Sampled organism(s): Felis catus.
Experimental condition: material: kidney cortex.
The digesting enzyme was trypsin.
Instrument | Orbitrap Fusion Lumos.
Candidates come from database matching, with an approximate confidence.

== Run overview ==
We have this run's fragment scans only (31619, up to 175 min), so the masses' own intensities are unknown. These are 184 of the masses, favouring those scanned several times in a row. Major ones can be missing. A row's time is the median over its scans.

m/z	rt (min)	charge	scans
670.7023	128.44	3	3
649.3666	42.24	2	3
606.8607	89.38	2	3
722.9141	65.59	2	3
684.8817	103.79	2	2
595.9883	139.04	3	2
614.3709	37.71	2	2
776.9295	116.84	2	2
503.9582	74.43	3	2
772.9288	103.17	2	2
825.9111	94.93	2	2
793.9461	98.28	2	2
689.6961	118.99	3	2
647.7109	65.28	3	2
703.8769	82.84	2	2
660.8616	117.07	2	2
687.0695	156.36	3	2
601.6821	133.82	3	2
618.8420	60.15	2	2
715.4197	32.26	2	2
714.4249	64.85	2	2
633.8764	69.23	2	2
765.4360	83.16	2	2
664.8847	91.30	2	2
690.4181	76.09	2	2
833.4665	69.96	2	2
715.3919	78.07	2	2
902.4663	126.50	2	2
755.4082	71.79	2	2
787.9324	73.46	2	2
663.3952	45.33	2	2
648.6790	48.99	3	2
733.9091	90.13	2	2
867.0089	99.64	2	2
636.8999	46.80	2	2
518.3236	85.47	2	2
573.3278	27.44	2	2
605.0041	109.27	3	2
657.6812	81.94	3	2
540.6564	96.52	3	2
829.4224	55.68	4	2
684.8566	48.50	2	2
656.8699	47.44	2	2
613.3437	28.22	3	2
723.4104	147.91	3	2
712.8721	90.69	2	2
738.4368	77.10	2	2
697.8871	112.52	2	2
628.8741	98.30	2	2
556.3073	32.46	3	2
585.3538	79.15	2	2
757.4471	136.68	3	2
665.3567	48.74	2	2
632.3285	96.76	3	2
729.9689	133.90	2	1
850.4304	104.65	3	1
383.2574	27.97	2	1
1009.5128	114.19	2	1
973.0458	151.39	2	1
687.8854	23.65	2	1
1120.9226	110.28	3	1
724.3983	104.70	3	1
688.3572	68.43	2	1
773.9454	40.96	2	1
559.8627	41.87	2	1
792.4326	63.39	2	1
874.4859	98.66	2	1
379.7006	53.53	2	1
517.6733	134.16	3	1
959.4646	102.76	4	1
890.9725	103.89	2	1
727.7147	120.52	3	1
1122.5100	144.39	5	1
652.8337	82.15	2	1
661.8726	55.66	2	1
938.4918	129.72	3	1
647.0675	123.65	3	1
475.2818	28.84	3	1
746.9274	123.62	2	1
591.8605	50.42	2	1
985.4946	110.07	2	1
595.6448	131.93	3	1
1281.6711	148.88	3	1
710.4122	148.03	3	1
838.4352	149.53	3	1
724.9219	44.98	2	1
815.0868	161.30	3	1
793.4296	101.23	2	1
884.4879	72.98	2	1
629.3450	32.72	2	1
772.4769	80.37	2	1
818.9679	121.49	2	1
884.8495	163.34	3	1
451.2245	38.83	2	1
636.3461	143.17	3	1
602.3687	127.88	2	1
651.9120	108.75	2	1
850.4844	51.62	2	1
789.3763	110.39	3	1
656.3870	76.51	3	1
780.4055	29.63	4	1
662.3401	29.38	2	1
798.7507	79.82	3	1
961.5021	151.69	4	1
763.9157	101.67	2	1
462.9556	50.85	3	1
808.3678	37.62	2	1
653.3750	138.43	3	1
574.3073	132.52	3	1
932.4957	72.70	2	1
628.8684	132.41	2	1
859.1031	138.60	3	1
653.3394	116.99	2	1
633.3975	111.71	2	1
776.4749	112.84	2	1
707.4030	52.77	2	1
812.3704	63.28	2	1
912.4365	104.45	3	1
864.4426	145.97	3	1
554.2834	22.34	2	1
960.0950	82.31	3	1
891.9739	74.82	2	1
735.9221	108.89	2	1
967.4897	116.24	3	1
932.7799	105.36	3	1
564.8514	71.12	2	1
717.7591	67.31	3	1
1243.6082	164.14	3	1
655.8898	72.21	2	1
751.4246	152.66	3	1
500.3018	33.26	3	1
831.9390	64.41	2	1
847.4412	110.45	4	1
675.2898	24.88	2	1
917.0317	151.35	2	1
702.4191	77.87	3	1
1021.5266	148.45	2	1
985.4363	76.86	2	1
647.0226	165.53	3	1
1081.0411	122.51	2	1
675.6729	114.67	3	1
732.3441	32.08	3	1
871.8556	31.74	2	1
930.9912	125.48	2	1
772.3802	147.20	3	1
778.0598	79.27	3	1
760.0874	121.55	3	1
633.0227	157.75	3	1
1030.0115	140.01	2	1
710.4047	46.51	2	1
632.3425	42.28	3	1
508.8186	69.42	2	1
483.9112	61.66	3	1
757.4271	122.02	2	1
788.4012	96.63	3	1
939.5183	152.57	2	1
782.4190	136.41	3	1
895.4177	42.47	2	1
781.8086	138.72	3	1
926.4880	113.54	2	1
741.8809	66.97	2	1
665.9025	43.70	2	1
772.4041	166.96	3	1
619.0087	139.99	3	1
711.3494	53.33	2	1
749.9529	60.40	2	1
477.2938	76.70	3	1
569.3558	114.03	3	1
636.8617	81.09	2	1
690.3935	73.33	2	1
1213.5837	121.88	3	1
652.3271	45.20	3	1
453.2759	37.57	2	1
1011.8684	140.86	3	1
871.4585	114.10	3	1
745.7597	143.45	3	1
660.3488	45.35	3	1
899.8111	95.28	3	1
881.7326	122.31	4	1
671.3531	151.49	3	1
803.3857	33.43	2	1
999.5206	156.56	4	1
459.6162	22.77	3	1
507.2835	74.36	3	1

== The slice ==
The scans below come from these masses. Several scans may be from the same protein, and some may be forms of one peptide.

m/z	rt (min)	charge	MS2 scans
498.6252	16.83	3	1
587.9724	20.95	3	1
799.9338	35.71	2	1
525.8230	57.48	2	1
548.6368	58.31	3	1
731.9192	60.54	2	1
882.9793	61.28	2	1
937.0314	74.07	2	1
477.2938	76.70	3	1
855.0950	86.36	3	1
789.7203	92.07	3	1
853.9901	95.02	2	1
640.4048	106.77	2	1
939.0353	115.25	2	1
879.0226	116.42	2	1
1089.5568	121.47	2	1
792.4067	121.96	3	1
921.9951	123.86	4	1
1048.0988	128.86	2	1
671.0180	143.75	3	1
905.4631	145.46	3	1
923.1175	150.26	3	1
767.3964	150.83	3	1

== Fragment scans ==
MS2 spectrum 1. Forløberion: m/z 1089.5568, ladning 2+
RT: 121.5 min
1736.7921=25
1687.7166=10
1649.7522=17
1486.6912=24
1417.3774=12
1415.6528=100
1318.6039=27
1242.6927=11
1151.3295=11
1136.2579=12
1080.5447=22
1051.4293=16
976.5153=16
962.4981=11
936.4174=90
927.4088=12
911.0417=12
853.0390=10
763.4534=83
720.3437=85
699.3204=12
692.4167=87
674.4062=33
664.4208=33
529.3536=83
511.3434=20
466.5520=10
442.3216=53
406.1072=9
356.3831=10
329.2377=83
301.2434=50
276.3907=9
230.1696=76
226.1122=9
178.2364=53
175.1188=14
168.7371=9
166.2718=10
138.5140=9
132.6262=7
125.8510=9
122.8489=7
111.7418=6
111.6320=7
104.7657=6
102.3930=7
Candidate: (tmt)-VLSYAPGPLDTDMQQSAR
Match confidence: 99%
Protein: Sepiapterin reductase (SPR, A0ABI7XKL8)
Fragment annotation: 1415.65: y13; 936.42: y8; 692.42: b4; 720.34: y6; 763.45: b5; 329.24: b1; 529.35: b3; 230.17: intact tag; 442.32: b2; 301.24: a1; 674.41: b4-18; 664.42: a4; 1318.60: y12; 1736.79: y16; 1486.69: y14; 1080.54: parent-18^2; 511.34: b3-18; 1649.75: y15; 175.12: y1; 699.32: y13-18^2; 1242.69: b10

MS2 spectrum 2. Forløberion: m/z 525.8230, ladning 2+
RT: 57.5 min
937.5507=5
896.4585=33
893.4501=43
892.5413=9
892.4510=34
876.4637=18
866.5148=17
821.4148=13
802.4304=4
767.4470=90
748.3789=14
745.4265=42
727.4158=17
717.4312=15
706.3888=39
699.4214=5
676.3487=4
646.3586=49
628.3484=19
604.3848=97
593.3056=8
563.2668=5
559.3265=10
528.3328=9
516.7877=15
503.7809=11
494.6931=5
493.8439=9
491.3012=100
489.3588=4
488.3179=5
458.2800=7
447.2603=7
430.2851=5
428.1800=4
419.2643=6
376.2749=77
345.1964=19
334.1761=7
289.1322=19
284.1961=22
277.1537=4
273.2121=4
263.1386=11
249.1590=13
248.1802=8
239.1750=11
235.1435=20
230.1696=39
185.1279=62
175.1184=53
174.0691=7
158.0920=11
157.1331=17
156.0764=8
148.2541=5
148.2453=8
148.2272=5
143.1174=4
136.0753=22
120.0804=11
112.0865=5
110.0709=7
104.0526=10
Candidate: LAVYIDK(tmt)
Match confidence: 99%
Protein: Lamin B1 (LMNB1, A0ABI7YM16)
Fragment annotation: 491.30: y2; 604.38: y3; 767.45: y4; 376.27: y1; 185.13: b2; 230.17: intact tag; 284.20: b3; 136.08: Imm-Y; 235.14: int(VY-28); 157.13: a2; 866.51: y5; 249.16: int(YI-28); 263.14: int(VY); 334.18: int(AVY); 447.26: b4; 419.26: a4; 937.55: y6; 277.15: int(YI)

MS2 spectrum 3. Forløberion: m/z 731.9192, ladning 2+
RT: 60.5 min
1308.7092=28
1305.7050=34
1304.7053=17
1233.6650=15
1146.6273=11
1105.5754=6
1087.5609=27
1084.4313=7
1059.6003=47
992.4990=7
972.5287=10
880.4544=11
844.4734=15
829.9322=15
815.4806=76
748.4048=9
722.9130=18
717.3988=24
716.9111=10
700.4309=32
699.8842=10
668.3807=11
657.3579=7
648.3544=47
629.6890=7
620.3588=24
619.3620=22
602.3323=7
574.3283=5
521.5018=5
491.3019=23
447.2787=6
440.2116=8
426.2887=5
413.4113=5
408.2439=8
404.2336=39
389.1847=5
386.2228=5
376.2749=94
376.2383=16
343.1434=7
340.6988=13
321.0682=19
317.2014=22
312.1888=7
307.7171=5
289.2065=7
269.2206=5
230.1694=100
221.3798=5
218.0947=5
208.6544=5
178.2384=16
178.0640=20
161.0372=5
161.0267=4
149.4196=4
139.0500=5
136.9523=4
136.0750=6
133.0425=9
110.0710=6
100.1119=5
Candidate: (tmt)-SSPFPVQDK(tmt)
Match confidence: 99%
Protein: Spt5 C-terminal domain-containing protein (SRRM2, A0ABI7WIZ0)
Fragment annotation: 230.17: intact tag; 376.27: y1; 815.48: y5; 648.35: b4; 1059.60: y7; 404.23: b2; 1087.56: b8; 620.36: a4; 491.30: y2; 317.20: b1; 619.36: y3; 722.91: parent-18^2; 376.24: a2; 844.47: b6; 1146.63: y8; 972.53: b7; 408.24: y5^2; 440.21: int(PVQD); 602.33: y3-17; 289.21: a1; 386.22: b2-18

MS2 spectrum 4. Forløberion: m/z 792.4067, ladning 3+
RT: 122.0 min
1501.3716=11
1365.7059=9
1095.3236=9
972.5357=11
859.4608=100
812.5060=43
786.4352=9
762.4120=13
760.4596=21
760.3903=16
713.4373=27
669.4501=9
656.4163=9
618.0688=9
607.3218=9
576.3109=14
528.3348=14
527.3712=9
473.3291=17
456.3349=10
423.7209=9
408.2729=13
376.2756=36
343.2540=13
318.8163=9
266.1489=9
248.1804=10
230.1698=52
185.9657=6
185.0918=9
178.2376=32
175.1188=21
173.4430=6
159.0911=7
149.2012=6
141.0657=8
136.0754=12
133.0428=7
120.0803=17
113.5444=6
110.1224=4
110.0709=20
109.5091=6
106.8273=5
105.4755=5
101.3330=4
Candidate: (tmt)-LLAEGVC(cam)DNDTVPSVSSINR
Match confidence: 99%
Protein: Paired box protein Pax-8 (PAX8, A0ABI7W012)
Fragment annotation: 859.46: y8; 230.17: intact tag; 812.51: b6; 713.44: b5; 175.12: y1; 576.31: y5; 343.25: b1; 762.41: y7; 972.54: b7; 456.33: b2; 527.37: b3; 656.42: b4; 133.04: Imm-C(cam)

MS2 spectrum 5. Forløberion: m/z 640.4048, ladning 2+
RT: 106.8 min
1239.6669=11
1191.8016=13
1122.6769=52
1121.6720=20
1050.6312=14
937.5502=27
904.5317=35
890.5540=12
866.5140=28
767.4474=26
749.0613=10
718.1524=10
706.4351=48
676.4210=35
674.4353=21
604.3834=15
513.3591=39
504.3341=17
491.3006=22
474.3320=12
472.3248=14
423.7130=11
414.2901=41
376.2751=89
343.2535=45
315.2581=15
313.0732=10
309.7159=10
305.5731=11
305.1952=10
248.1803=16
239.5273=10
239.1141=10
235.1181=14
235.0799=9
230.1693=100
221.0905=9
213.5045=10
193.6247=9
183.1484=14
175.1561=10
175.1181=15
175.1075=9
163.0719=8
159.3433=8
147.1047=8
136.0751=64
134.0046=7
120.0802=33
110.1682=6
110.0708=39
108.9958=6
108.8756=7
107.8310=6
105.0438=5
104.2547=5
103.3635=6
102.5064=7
Relative to scan 2, this peptide measures about 229.16 Da heavier. The peaks in common include that scan's y1, y2, y3, y4, y5 and y6. Moved by the same mass: that scan's b2 to 414.29, b3 to 513.36, b4 to 676.42.
Candidate: (tmt)-LAVYIDK(tmt)
Match confidence: 99%
Protein: Lamin B1 (LMNB1, A0ABI7YM16)
Fragment annotation: 230.17: intact tag; 376.28: y1; 136.08: Imm-Y; 343.25: b1; 414.29: b2; 513.36: b3; 904.53: b6; 676.42: b4; 866.51: y5; 937.55: y6; 767.45: y4; 491.30: y2; 604.38: y3; 315.26: a1

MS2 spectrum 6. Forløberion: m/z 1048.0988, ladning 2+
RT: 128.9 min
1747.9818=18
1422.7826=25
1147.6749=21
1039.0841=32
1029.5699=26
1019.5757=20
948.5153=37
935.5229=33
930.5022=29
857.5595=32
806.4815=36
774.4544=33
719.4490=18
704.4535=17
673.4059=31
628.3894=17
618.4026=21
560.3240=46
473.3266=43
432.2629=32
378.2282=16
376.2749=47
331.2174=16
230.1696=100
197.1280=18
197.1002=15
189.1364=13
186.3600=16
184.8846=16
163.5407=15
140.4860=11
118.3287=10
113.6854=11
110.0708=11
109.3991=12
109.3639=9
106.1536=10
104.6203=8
Candidate: (tmt)-TTQLTSSVLESTLEK(tmt)
Match confidence: 99%
Protein: PROP1-like PPR domain-containing protein (LRPPRC, A0ABI7XU63)
Fragment annotation: 230.17: intact tag; 376.27: y1; 560.32: b3; 948.52: b7; 806.48: y5; 774.45: b5; 935.52: y6; 1039.08: parent-18^2; 432.26: b2; 673.41: b4; 930.50: b7-18; 1029.57: b8-18; 1422.78: y11; 1147.67: y8; 618.40: y3; 719.45: y4; 331.22: b1

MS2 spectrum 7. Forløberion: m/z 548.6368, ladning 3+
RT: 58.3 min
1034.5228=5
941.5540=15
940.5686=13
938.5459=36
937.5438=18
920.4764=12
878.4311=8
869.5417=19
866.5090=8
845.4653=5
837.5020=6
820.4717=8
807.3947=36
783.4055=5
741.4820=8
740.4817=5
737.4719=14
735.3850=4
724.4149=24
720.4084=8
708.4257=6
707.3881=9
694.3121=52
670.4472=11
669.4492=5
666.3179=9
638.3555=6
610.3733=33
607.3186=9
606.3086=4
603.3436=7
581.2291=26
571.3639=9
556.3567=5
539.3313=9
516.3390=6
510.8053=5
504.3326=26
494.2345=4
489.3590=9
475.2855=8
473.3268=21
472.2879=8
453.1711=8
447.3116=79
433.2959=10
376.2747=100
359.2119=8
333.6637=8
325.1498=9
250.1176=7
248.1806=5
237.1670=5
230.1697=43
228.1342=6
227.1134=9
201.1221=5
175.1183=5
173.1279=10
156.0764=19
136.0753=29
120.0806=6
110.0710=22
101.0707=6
Candidate: AEHDQLLLNYAK(tmt)
Match confidence: 99%
Protein: Lamin B1 (LMNB1, A0ABI7YM16)
Fragment annotation: 376.27: y1; 447.31: y2; 694.31: b6; 230.17: intact tag; 807.39: b7; 610.37: y3; 136.08: Imm-Y; 581.23: b5; 724.41: y4; 110.07: Imm-H; 920.48: b8; 666.32: a6; 707.39: y4-17; 453.17: b4; 820.47: y5-17; 101.07: Imm-Q; 228.13: int(LN); 837.50: y5; 1034.52: b9; 494.23: int(HDQL)

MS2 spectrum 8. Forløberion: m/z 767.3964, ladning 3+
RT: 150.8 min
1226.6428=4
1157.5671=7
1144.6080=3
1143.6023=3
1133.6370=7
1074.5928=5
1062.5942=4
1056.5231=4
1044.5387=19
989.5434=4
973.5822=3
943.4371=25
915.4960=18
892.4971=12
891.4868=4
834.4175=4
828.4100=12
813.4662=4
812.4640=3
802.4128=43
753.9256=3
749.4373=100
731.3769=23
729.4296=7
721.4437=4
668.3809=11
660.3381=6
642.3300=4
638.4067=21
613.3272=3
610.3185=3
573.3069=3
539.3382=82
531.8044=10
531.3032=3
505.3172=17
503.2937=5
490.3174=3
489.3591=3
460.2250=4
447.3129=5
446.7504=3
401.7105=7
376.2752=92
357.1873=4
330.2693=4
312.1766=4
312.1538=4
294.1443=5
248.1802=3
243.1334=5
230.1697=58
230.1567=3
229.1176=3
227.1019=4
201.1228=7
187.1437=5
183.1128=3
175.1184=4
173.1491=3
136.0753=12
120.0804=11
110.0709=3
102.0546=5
Candidate: (tmt)-DDLSAALEVTIDC(cam)YEK(tmt)
Match confidence: 99%
Protein: PROP1-like PPR domain-containing protein (LRPPRC, A0ABI7XU63)
Fragment annotation: 376.28: y1; 230.17: intact tag; 802.41: b6; 943.44: y5; 731.38: b5; 1044.54: b8; 915.50: b7; 505.32: y2; 828.41: y4; 136.08: Imm-Y; 668.38: y3; 201.12: int(LS); 1157.57: y7; 660.34: b4; 243.13: int(LE); 102.05: Imm-E; 1056.52: y6; 460.23: b2; 642.33: b4-18; 1226.64: b10-18; 183.11: int(LS-18); 229.12: int(DL); 1144.61: b9+i; 1143.60: b9; 573.31: b3

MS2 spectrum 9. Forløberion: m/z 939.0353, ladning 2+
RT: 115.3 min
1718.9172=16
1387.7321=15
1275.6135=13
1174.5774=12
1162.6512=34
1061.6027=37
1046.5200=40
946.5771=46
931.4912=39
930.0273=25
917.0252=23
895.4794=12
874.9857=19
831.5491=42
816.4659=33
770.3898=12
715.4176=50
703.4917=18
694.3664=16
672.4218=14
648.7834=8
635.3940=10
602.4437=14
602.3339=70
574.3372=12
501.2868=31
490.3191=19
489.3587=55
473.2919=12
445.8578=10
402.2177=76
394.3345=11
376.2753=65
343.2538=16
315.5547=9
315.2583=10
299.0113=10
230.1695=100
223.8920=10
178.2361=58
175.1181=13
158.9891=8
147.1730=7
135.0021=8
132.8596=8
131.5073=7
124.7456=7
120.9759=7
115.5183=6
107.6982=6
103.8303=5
Candidate: (tmt)-GDVTITN(deam)DGATILK(tmt)
Match confidence: 99%
Protein: T-complex protein 1 subunit delta (CCT4, A0ABI7VRY6)
Fragment annotation: 230.17: intact tag; 402.22: b2; 602.33: b4; 376.28: y1; 489.36: y2; 715.42: b5; 946.58: y7; 831.55: y6; 1046.52: b8; 931.49: b7; 1061.60: y8; 1162.65: y9; 816.47: b6; 501.29: b3; 930.03: parent-18^2; 703.49: y4; 602.44: y3; 1275.61: b11; 473.29: a3; 1174.58: b10; 574.34: a4

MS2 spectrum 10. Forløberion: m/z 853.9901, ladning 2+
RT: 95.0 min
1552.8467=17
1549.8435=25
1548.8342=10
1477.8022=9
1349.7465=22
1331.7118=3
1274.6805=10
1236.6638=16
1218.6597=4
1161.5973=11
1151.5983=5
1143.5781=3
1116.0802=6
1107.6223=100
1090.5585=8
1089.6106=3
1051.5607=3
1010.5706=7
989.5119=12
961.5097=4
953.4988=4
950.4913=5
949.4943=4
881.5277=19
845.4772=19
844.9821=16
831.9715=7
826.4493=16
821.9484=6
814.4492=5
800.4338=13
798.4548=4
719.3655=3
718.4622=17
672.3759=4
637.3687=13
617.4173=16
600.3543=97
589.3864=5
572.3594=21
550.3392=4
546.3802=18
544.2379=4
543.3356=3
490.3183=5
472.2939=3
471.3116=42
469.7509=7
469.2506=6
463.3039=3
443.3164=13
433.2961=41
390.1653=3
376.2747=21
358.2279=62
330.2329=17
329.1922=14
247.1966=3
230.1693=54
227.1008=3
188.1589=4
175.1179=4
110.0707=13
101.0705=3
Candidate: (tmt)-QLEPEYTALGK(tmt)
Match confidence: 99%
Protein: Protein disulfide-isomerase (PDIA4, A0ABI8A4T8)
Fragment annotation: 1107.62: y8; 600.35: b3; 358.23: b1; 230.17: intact tag; 471.31: b2; 433.30: y2; 1349.75: y10; 572.36: a3; 376.27: y1; 845.48: parent-17^2; 881.53: y6; 546.38: y3; 330.23: a1; 718.46: y5; 617.42: y4; 844.98: parent-18^2; 1236.66: y9; 826.45: b5; 443.32: a2; 989.51: b6; 1161.60: b8; 1274.68: b9; 1090.56: b7; 1010.57: y7; 798.45: a5; 1218.66: y9-18; 1143.58: b8-18; 1331.71: b10; 390.17: int(PEY); 227.10: int(EP); 101.07: Imm-Q; 1089.61: y8-18

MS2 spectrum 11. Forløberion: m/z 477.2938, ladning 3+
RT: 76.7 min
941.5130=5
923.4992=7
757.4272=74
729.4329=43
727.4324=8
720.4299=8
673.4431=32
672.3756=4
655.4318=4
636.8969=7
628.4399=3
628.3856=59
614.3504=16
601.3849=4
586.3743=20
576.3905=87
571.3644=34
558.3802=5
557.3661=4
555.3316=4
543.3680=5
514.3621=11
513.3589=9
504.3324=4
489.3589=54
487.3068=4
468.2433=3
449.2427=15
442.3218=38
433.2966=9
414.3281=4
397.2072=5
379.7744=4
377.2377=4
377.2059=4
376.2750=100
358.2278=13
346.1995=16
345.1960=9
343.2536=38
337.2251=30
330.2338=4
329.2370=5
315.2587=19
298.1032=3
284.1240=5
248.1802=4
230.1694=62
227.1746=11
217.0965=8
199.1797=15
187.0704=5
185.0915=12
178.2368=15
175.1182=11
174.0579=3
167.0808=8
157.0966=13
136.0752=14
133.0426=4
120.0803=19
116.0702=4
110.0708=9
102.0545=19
Candidate: (tmt)-IVEGEPSLK(tmt)
Match confidence: 99%
Protein: Polymeric immunoglobulin receptor (PIGR, A0ABI7W8F2)
Fragment annotation: 376.28: y1; 576.39: y3; 757.43: b5; 230.17: intact tag; 628.39: b4; 489.36: y2; 729.43: a5; 343.25: b1; 442.32: b2; 571.36: b3; 673.44: y4; 337.23: y4^2; 102.05: Imm-E; 315.26: a1; 157.10: int(PS-28); 185.09: int(PS); 167.08: int(PS-18); 923.50: b7-18; 187.07: int(EG); 941.51: b7; 558.38: y3-18; 543.37: a3; 284.12: int(GEP); 655.43: y4-18; 414.33: a2

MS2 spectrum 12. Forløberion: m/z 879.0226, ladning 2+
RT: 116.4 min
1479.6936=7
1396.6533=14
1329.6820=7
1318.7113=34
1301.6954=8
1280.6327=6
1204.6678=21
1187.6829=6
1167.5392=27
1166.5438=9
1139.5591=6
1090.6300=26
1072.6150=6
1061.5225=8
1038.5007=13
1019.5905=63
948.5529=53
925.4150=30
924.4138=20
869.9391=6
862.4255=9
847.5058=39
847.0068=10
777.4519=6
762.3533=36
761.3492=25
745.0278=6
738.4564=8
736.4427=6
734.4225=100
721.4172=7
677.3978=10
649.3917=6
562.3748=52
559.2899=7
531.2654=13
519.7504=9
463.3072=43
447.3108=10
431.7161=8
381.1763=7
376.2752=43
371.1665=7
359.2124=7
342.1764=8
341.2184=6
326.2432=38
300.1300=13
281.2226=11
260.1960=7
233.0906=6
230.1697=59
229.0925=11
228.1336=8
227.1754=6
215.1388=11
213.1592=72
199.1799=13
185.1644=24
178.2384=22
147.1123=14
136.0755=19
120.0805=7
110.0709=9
Candidate: VLLINNAATLGDVSK(tmt)
Match confidence: 99%
Protein: Sepiapterin reductase (SPR, A0ABI7XKL8)
Fragment annotation: 734.42: y5; 213.16: b2; 1019.59: y8; 230.17: intact tag; 948.55: y7; 562.37: y3; 376.28: y1; 463.31: y2; 847.51: y6; 326.24: b3; 1318.71: y11; 1090.63: y9; 185.16: a2; 1204.67: y10; 199.18: int(LL-28); 300.13: int(NNA); 229.09: int(NN); 215.14: int(TL); 677.40: y4; 342.18: int(INN); 228.13: int(IN); 1301.70: y11-17; 721.42: b7-17; 371.17: int(NNAA); 227.18: int(LL); 341.22: int(LIN); 1072.62: y9-18

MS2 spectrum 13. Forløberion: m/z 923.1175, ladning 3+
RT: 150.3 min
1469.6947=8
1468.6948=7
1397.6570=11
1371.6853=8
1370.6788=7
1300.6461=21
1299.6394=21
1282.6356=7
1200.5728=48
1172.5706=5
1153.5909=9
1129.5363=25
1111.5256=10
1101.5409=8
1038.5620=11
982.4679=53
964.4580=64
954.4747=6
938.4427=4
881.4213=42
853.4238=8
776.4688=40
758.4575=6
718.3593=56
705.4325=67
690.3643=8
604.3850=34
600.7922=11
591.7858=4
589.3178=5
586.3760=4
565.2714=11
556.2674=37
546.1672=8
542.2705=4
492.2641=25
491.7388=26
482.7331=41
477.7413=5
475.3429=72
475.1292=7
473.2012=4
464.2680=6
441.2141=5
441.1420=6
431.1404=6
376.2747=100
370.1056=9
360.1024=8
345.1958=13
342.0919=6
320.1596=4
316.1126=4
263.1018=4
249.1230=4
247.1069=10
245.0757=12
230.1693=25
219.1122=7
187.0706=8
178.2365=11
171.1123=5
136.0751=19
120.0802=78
Candidate: (tmt)-DFPEYTFAVADEDDFATEVK(tmt)
Match confidence: 99%
Protein: Protein disulfide-isomerase (PDIA4, A0ABI8A4T8)
Fragment annotation: 376.27: y1; 120.08: Imm-F; 475.34: y2; 705.43: y4; 964.46: b6-18; 718.36: b4; 982.47: b6; 1200.57: b8; 881.42: b5; 776.47: y5; 604.39: y3; 230.17: intact tag; 492.26: b2; 1129.54: b7; 1300.65: b9+i; 1299.64: b9; 136.08: Imm-Y; 345.20: b1; 245.08: int(DE); 1038.56: y7; 1397.66: y10; 1111.53: b7-18; 1153.59: y8; 1469.69: y11+i; 1101.54: a7; 360.10: int(DED); 853.42: a5; 187.07: int(AD); 1371.69: b10+i; 690.36: a4; 475.13: int(DEDD); 1370.68: b10; 1468.69: y11; 1282.64: y9; 219.11: int(FA); 464.27: a2; 342.09: int(DED-18); 758.46: y5-18; 954.47: a6; 431.14: int(ADED); 589.32: b3; 171.11: int(AV); 320.16: int(TFA); 316.11: int(ADE); 586.38: y3-18; 249.12: int(TF); 263.10: int(DF)

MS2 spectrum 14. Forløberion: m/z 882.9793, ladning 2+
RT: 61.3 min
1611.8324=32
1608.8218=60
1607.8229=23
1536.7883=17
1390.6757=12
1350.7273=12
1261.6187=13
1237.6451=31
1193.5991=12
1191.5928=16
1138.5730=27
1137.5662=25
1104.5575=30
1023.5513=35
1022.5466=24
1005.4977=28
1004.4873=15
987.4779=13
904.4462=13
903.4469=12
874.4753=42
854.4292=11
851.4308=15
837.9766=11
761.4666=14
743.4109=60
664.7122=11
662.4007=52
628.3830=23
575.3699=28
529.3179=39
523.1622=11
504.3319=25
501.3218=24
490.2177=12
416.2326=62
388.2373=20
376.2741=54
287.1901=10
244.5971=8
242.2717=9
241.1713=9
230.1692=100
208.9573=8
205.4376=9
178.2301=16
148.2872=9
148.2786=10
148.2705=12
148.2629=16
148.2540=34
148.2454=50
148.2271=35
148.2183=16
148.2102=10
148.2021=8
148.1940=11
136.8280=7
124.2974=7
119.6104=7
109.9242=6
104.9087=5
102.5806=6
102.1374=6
Candidate: (tmt)-GELVDC(cam)TVSAQK(tmt)
Match confidence: 99%
Protein: Sepiapterin reductase (SPR, A0ABI7XKL8)
Fragment annotation: 230.17: intact tag; 416.23: b2; 743.41: b5; 376.27: y1; 662.40: y4; 529.32: b3; 575.37: y3; 1138.57: y8+i; 504.33: y2; 1137.57: y8; 501.32: a3; 1022.55: y7; 628.38: b4; 388.24: a2; 1004.49: b7; 761.47: y5; 1261.62: b10; 904.45: b6+i; 903.45: b6; 287.19: b1

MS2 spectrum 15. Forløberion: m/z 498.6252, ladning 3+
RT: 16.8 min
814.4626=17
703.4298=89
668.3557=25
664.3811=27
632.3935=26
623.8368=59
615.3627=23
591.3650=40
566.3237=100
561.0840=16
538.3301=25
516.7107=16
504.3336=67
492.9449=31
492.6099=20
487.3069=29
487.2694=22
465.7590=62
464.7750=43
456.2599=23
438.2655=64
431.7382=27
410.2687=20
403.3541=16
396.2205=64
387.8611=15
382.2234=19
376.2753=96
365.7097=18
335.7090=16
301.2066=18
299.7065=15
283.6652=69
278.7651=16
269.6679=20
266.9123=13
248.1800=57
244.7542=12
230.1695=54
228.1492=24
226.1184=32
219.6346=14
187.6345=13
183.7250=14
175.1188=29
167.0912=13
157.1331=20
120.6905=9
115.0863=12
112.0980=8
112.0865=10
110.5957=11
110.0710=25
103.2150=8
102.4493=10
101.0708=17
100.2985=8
Candidate: (tmt)-AHQPQAQQK(tmt)
Match confidence: 99%
Protein: Papilin, proteoglycan like sulfated glycoprotein (PAPLN, A0ABI7ZKJ8)
Fragment annotation: 566.32: b3; 376.28: y1; 703.43: y4; 283.67: b3^2; 504.33: y2; 396.22: b5^2; 438.27: b2; 230.17: intact tag; 464.78: y6^2; 226.12: int(QP); 492.94: parent-17^3; 487.31: y2-17; 431.74: b6^2; 632.39: y3; 538.33: a3; 110.07: Imm-H; 456.26: y6-17^2; 615.36: y3-17; 410.27: a2; 301.21: b1; 814.46: y5-17; 101.07: Imm-Q; 219.63: b2^2

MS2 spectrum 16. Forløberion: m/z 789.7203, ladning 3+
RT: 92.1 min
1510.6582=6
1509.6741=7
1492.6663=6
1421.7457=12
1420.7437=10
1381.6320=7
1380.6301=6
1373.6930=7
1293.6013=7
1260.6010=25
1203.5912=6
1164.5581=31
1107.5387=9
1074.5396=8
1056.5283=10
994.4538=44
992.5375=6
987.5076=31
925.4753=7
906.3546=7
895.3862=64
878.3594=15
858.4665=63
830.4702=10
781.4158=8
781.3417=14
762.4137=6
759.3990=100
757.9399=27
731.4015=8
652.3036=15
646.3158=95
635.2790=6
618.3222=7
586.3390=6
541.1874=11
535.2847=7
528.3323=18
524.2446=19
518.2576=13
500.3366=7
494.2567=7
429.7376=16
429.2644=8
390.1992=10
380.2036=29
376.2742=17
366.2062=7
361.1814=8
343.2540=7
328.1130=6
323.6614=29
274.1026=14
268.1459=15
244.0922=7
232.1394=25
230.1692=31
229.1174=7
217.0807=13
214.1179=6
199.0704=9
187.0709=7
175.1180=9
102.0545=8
Candidate: (tmt)-C(cam)QQLVESEGLVNEQYEGR
Match confidence: 99%
Protein: Polymeric immunoglobulin receptor (PIGR, A0ABI7W8F2)
Fragment annotation: 759.40: b4; 646.32: b3; 895.39: y7; 858.47: b5; 994.45: y8; 987.51: b6; 230.17: intact tag; 1164.56: y10; 232.14: y2; 1260.60: b9; 524.24: y4; 652.30: y5; 878.36: y7-17; 781.34: y6; 274.10: int(SEG); 518.26: b2; 217.08: int(ES); 1056.53: b7-18; 830.47: a5; 390.20: b1; 199.07: int(ES-18); 175.12: y1; 1107.54: y9; 731.40: a4; 102.05: Imm-E; 361.18: y3; 1074.54: b7; 187.07: int(EG); 1509.67: y13; 229.12: int(VE); 618.32: a3; 1293.60: y11; 1373.69: b10; 1381.63: y12+i; 244.09: int(NE); 1380.63: y12; 635.28: y5-17; 1203.59: b8; 214.12: int(VN)

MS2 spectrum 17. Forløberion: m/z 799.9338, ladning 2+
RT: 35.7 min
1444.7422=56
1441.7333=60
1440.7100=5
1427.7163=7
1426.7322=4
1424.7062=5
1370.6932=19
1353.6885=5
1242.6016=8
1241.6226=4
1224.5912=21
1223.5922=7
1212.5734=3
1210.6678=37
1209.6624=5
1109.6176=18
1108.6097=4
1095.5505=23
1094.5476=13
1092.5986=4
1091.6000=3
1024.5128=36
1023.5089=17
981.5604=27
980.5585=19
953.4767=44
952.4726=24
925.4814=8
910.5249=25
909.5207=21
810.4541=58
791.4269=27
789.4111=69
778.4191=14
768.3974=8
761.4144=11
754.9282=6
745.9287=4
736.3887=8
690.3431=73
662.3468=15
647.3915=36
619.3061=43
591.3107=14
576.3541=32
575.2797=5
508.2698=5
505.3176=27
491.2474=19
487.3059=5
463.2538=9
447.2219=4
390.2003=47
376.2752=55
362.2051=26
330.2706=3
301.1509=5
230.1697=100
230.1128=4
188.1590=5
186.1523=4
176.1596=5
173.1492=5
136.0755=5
Candidate: (tmt)-C(cam)TQAVYAAEK(tmt)
Match confidence: 99%
Protein: Cysteine and glycine-rich protein 1 (CSRP1, A0ABI7W8H2)
Fragment annotation: 230.17: intact tag; 690.34: b4; 789.41: b5; 810.45: y5; 376.28: y1; 390.20: b1; 619.31: b3; 647.39: y4; 576.35: y3; 505.32: y2; 791.43: parent-17^2; 362.21: a1; 952.47: b6; 909.52: y6; 491.25: b2; 980.56: y7; 1023.51: b7; 662.35: a4; 591.31: a3; 1094.55: b8; 761.41: a5; 463.25: a2; 1223.59: b9; 301.15: int(TQA); 487.31: y2-18; 136.08: Imm-Y; 1209.66: y9; 1108.61: y8; 1092.60: y8-17+i; 230.11: int(TQ); 1091.60: y8-17

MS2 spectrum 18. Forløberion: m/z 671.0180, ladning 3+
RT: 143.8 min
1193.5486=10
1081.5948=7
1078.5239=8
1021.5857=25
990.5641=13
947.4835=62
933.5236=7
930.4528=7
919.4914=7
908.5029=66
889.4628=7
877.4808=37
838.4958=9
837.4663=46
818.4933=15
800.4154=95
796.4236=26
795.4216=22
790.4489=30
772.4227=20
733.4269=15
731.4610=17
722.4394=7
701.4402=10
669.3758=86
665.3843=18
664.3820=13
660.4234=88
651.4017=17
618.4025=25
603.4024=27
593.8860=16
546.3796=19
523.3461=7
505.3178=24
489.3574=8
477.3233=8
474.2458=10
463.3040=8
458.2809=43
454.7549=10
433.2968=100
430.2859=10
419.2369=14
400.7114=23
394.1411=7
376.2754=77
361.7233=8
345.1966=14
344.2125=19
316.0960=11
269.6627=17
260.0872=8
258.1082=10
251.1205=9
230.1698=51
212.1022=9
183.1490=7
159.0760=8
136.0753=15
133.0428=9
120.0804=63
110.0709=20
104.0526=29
Candidate: (tmt)-DIPNMFMDSAGGLGK(tmt)
Match confidence: 99%
Protein: Erlin (ERLIN2, A0ABI7ZYQ8)
Fragment annotation: 433.30: y2; 800.42: b5; 660.42: y5; 669.38: b4; 376.28: y1; 120.08: Imm-F; 947.48: b6; 230.17: intact tag; 458.28: b2; 104.05: Imm-M; 603.40: y4; 772.42: a5; 546.38: y3; 731.46: y6; 818.49: y7; 345.20: b1; 1193.55: b8; 430.29: a2; 212.10: int(PN); 159.08: int(SA); 1078.52: b7; 930.45: b6-17; 919.49: a6; 933.52: y8; 394.14: int(FMD)

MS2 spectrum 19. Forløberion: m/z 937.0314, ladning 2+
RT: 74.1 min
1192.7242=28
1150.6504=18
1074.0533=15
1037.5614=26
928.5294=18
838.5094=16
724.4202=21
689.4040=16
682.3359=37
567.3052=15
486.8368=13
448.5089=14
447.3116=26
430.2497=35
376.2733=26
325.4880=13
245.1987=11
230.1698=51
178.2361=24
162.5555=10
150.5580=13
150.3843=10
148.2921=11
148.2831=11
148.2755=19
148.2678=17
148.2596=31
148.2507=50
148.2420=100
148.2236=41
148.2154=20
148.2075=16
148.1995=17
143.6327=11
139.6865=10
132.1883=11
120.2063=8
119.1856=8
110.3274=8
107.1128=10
Compared with scan 7, the neutral mass is about 229.16 Da heavier. Shared peaks include that scan's y1, y2 and y4. Shifted by that mass: that scan's b4 to 682.34.
Candidate: (tmt)-AEHDQLLLNYAK(tmt)
Match confidence: 99%
Protein: Lamin B1 (LMNB1, A0ABI7YM16)
Fragment annotation: 230.17: intact tag; 682.34: b4; 430.25: b2; 376.27: y1; 447.31: y2; 724.42: y4; 928.53: parent-17^2; 567.31: b3

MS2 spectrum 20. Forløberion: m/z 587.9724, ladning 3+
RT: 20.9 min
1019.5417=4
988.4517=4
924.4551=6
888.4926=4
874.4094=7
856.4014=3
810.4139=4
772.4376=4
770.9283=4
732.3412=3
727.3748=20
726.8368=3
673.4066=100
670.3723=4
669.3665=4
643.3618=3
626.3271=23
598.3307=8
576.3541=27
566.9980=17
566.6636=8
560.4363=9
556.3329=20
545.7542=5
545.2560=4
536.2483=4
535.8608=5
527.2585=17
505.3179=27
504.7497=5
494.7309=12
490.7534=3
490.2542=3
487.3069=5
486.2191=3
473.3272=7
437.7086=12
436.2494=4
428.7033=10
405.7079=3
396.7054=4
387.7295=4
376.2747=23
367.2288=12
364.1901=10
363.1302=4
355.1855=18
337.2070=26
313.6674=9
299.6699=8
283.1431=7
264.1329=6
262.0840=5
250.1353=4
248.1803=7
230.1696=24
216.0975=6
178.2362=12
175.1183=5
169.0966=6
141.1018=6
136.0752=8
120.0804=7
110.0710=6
Candidate: (tmt)-HC(cam)VTM(ox)NTPAEK(tmt)
Match confidence: 99%
Protein: PROP1-like PPR domain-containing protein (LRPPRC, A0ABI7XU63)
Fragment annotation: 673.41: y4; 576.35: y3; 505.32: y2; 337.21: y4^2; 230.17: intact tag; 376.27: y1; 626.33: b3; 727.37: b4; 355.19: b4-18^2; 527.26: b2; 437.71: b5^2; 494.73: b6^2; 367.23: b1; 364.19: b4^2; 428.70: b5-18^2; 313.67: b3^2; 598.33: a3; 874.41: b5; 264.13: b2^2; 141.10: int(PA-28); 110.07: Imm-H; 169.10: int(PA); 216.10: int(NT); 924.46: b6-64; 262.08: int(M(ox)N); 487.31: y2-18; 545.75: b7^2+i; 387.73: y5^2; 988.45: b6; 536.25: b7-18^2; 810.41: b5-64; 545.26: b7^2; 888.49: y6; 363.13: int(TM(ox)N); 486.22: b6-17^2; 856.40: b5-18

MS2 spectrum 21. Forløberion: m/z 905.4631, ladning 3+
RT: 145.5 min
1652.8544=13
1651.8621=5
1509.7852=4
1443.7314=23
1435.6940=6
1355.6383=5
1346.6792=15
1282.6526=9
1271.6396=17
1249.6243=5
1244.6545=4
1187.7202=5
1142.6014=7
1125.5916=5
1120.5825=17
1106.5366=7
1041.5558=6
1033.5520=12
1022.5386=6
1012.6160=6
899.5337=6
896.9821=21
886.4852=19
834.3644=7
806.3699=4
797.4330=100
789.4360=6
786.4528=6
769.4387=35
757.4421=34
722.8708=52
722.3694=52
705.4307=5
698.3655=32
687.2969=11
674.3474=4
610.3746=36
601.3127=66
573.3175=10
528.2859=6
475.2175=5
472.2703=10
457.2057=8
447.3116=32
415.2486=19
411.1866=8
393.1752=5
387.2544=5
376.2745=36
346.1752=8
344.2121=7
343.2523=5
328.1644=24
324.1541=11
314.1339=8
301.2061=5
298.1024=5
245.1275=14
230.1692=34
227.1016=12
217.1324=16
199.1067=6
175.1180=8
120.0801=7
Candidate: (tmt)-NAGEPVPFTEPPESFEFYAK(tmt)
Match confidence: 99%
Protein: PROP1-like PPR domain-containing protein (LRPPRC, A0ABI7XU63)
Fragment annotation: 797.43: b6; 601.31: b4; 722.87: y10^2+i; 722.37: y10^2; 376.27: y1; 610.37: y3; 769.44: a6; 230.17: intact tag; 757.44: y4; 698.37: b5; 447.31: y2; 328.16: int(PFT-18); 1443.73: y10; 886.49: y5; 415.25: b2; 1120.58: y7; 1271.64: b10; 217.13: int(PF-28); 1346.68: y9; 245.13: int(PF); 227.10: int(EP); 1033.55: y6; 687.30: int(PPESFE); 324.15: int(EPP); 472.27: b3; 573.32: a4; 346.18: int(PFT); 314.13: int(PES); 411.19: int(PPES); 120.08: Imm-F; 1142.60: b9; 344.21: b1; 199.11: int(EP-28); 1041.56: b8; 387.25: a2; 475.22: int(PFTE); 1249.62: y8

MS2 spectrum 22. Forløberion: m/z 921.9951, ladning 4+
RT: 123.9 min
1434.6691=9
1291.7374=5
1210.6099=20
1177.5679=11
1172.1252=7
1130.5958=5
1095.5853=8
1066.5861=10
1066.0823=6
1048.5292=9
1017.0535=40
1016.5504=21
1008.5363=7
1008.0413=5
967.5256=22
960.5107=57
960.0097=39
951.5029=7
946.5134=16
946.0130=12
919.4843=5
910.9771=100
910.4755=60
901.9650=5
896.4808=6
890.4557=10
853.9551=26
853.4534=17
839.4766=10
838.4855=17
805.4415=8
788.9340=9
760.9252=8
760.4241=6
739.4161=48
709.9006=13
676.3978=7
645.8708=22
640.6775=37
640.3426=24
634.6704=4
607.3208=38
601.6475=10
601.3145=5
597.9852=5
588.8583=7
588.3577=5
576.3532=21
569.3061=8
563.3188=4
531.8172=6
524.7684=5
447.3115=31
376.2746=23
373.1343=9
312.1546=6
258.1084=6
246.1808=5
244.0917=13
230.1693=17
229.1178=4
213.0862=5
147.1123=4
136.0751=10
Candidate: unknown

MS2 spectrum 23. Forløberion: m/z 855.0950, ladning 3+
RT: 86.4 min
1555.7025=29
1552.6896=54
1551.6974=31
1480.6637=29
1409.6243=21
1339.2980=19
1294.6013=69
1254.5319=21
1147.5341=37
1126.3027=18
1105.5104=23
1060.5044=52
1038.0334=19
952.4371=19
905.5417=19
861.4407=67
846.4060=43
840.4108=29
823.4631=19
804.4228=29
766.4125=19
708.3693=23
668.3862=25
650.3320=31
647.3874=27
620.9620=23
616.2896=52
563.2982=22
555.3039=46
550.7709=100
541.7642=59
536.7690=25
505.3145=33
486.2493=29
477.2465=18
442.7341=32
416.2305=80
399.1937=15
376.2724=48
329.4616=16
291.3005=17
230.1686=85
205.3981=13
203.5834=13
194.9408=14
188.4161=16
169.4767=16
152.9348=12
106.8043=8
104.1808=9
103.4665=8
Candidate: (tmt)-TSHITDSEMLLDEGPSDEK(tmt) at M+1
Match confidence: 99%
Protein: Family with sequence similarity 169 member A (FAM169A, A0ABI7ZV73)
Fragment annotation: 550.77: b8^2; 230.17: intact tag; 861.44: y6; 541.76: b8-18^2; 616.29: b9^2; 376.27: y1; 555.30: b3; 505.31: y2; 442.73: b6^2; 486.25: b7^2; 804.42: y5; 668.39: b4; 1105.51: y8; 477.25: b7-18^2

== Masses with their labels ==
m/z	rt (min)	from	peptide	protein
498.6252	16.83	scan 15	(tmt)-AHQPQAQQK(tmt)	PAPLN
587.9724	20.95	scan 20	(tmt)-HC(cam)VTM(ox)NTPAEK(tmt)	LRPPRC
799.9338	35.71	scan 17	(tmt)-C(cam)TQAVYAAEK(tmt)	CSRP1
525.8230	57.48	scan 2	LAVYIDK(tmt)	LMNB1
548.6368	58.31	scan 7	AEHDQLLLNYAK(tmt)	LMNB1
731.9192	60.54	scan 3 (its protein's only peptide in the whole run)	(tmt)-SSPFPVQDK(tmt)	SRRM2 (rests on one peptide)
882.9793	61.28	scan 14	(tmt)-GELVDC(cam)TVSAQK(tmt)	SPR
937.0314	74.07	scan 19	(tmt)-AEHDQLLLNYAK(tmt)	LMNB1
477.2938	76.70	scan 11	(tmt)-IVEGEPSLK(tmt)	PIGR
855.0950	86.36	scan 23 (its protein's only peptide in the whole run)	(tmt)-TSHITDSEMLLDEGPSDEK(tmt) at M+1	FAM169A (rests on one peptide)
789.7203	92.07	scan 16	(tmt)-C(cam)QQLVESEGLVNEQYEGR	PIGR
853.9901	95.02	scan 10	(tmt)-QLEPEYTALGK(tmt)	PDIA4
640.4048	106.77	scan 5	(tmt)-LAVYIDK(tmt)	LMNB1
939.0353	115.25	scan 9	(tmt)-GDVTITN(deam)DGATILK(tmt)	CCT4
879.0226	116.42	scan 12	VLLINNAATLGDVSK(tmt)	SPR
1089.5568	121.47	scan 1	(tmt)-VLSYAPGPLDTDMQQSAR	SPR
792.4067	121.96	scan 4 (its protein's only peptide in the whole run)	(tmt)-LLAEGVC(cam)DNDTVPSVSSINR	PAX8 (rests on one peptide)
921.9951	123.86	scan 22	unlabelled	-
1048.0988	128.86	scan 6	(tmt)-TTQLTSSVLESTLEK(tmt)	LRPPRC
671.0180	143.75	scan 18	(tmt)-DIPNMFMDSAGGLGK(tmt)	ERLIN2
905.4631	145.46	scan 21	(tmt)-NAGEPVPFTEPPESFEFYAK(tmt)	LRPPRC
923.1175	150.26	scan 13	(tmt)-DFPEYTFAVADEDDFATEVK(tmt)	PDIA4
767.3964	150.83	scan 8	(tmt)-DDLSAALEVTIDC(cam)YEK(tmt)	LRPPRC

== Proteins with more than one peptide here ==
- Scans 1, 12 and 14: 3 peptides of Sepiapterin reductase (SPR, A0ABI7XKL8). These scans cover residues 101-115, 199-216 and 235-246 of its 267 residues.
- Scans 2, 5, 7 and 19: 2 peptides of Lamin B1 (LMNB1, A0ABI7YM16). These scans cover residues 43-49 and 112-123 of its 586 residues.
- Scans 6, 8, 20 and 21: 4 peptides of PROP1-like PPR domain-containing protein (LRPPRC, A0ABI7XU63). These scans cover residues 379-389, 666-680, 846-861 and 1375-1394 of its 1404 residues.
- Scans 10 and 13: 2 peptides of Protein disulfide-isomerase (PDIA4, A0ABI8A4T8). These scans cover residues 594-613 and 710-720 of its 795 residues.
- Scans 11 and 16: 2 peptides of Polymeric immunoglobulin receptor (PIGR, A0ABI7W8F2). These scans cover residues 394-411 and 456-464 of its 760 residues.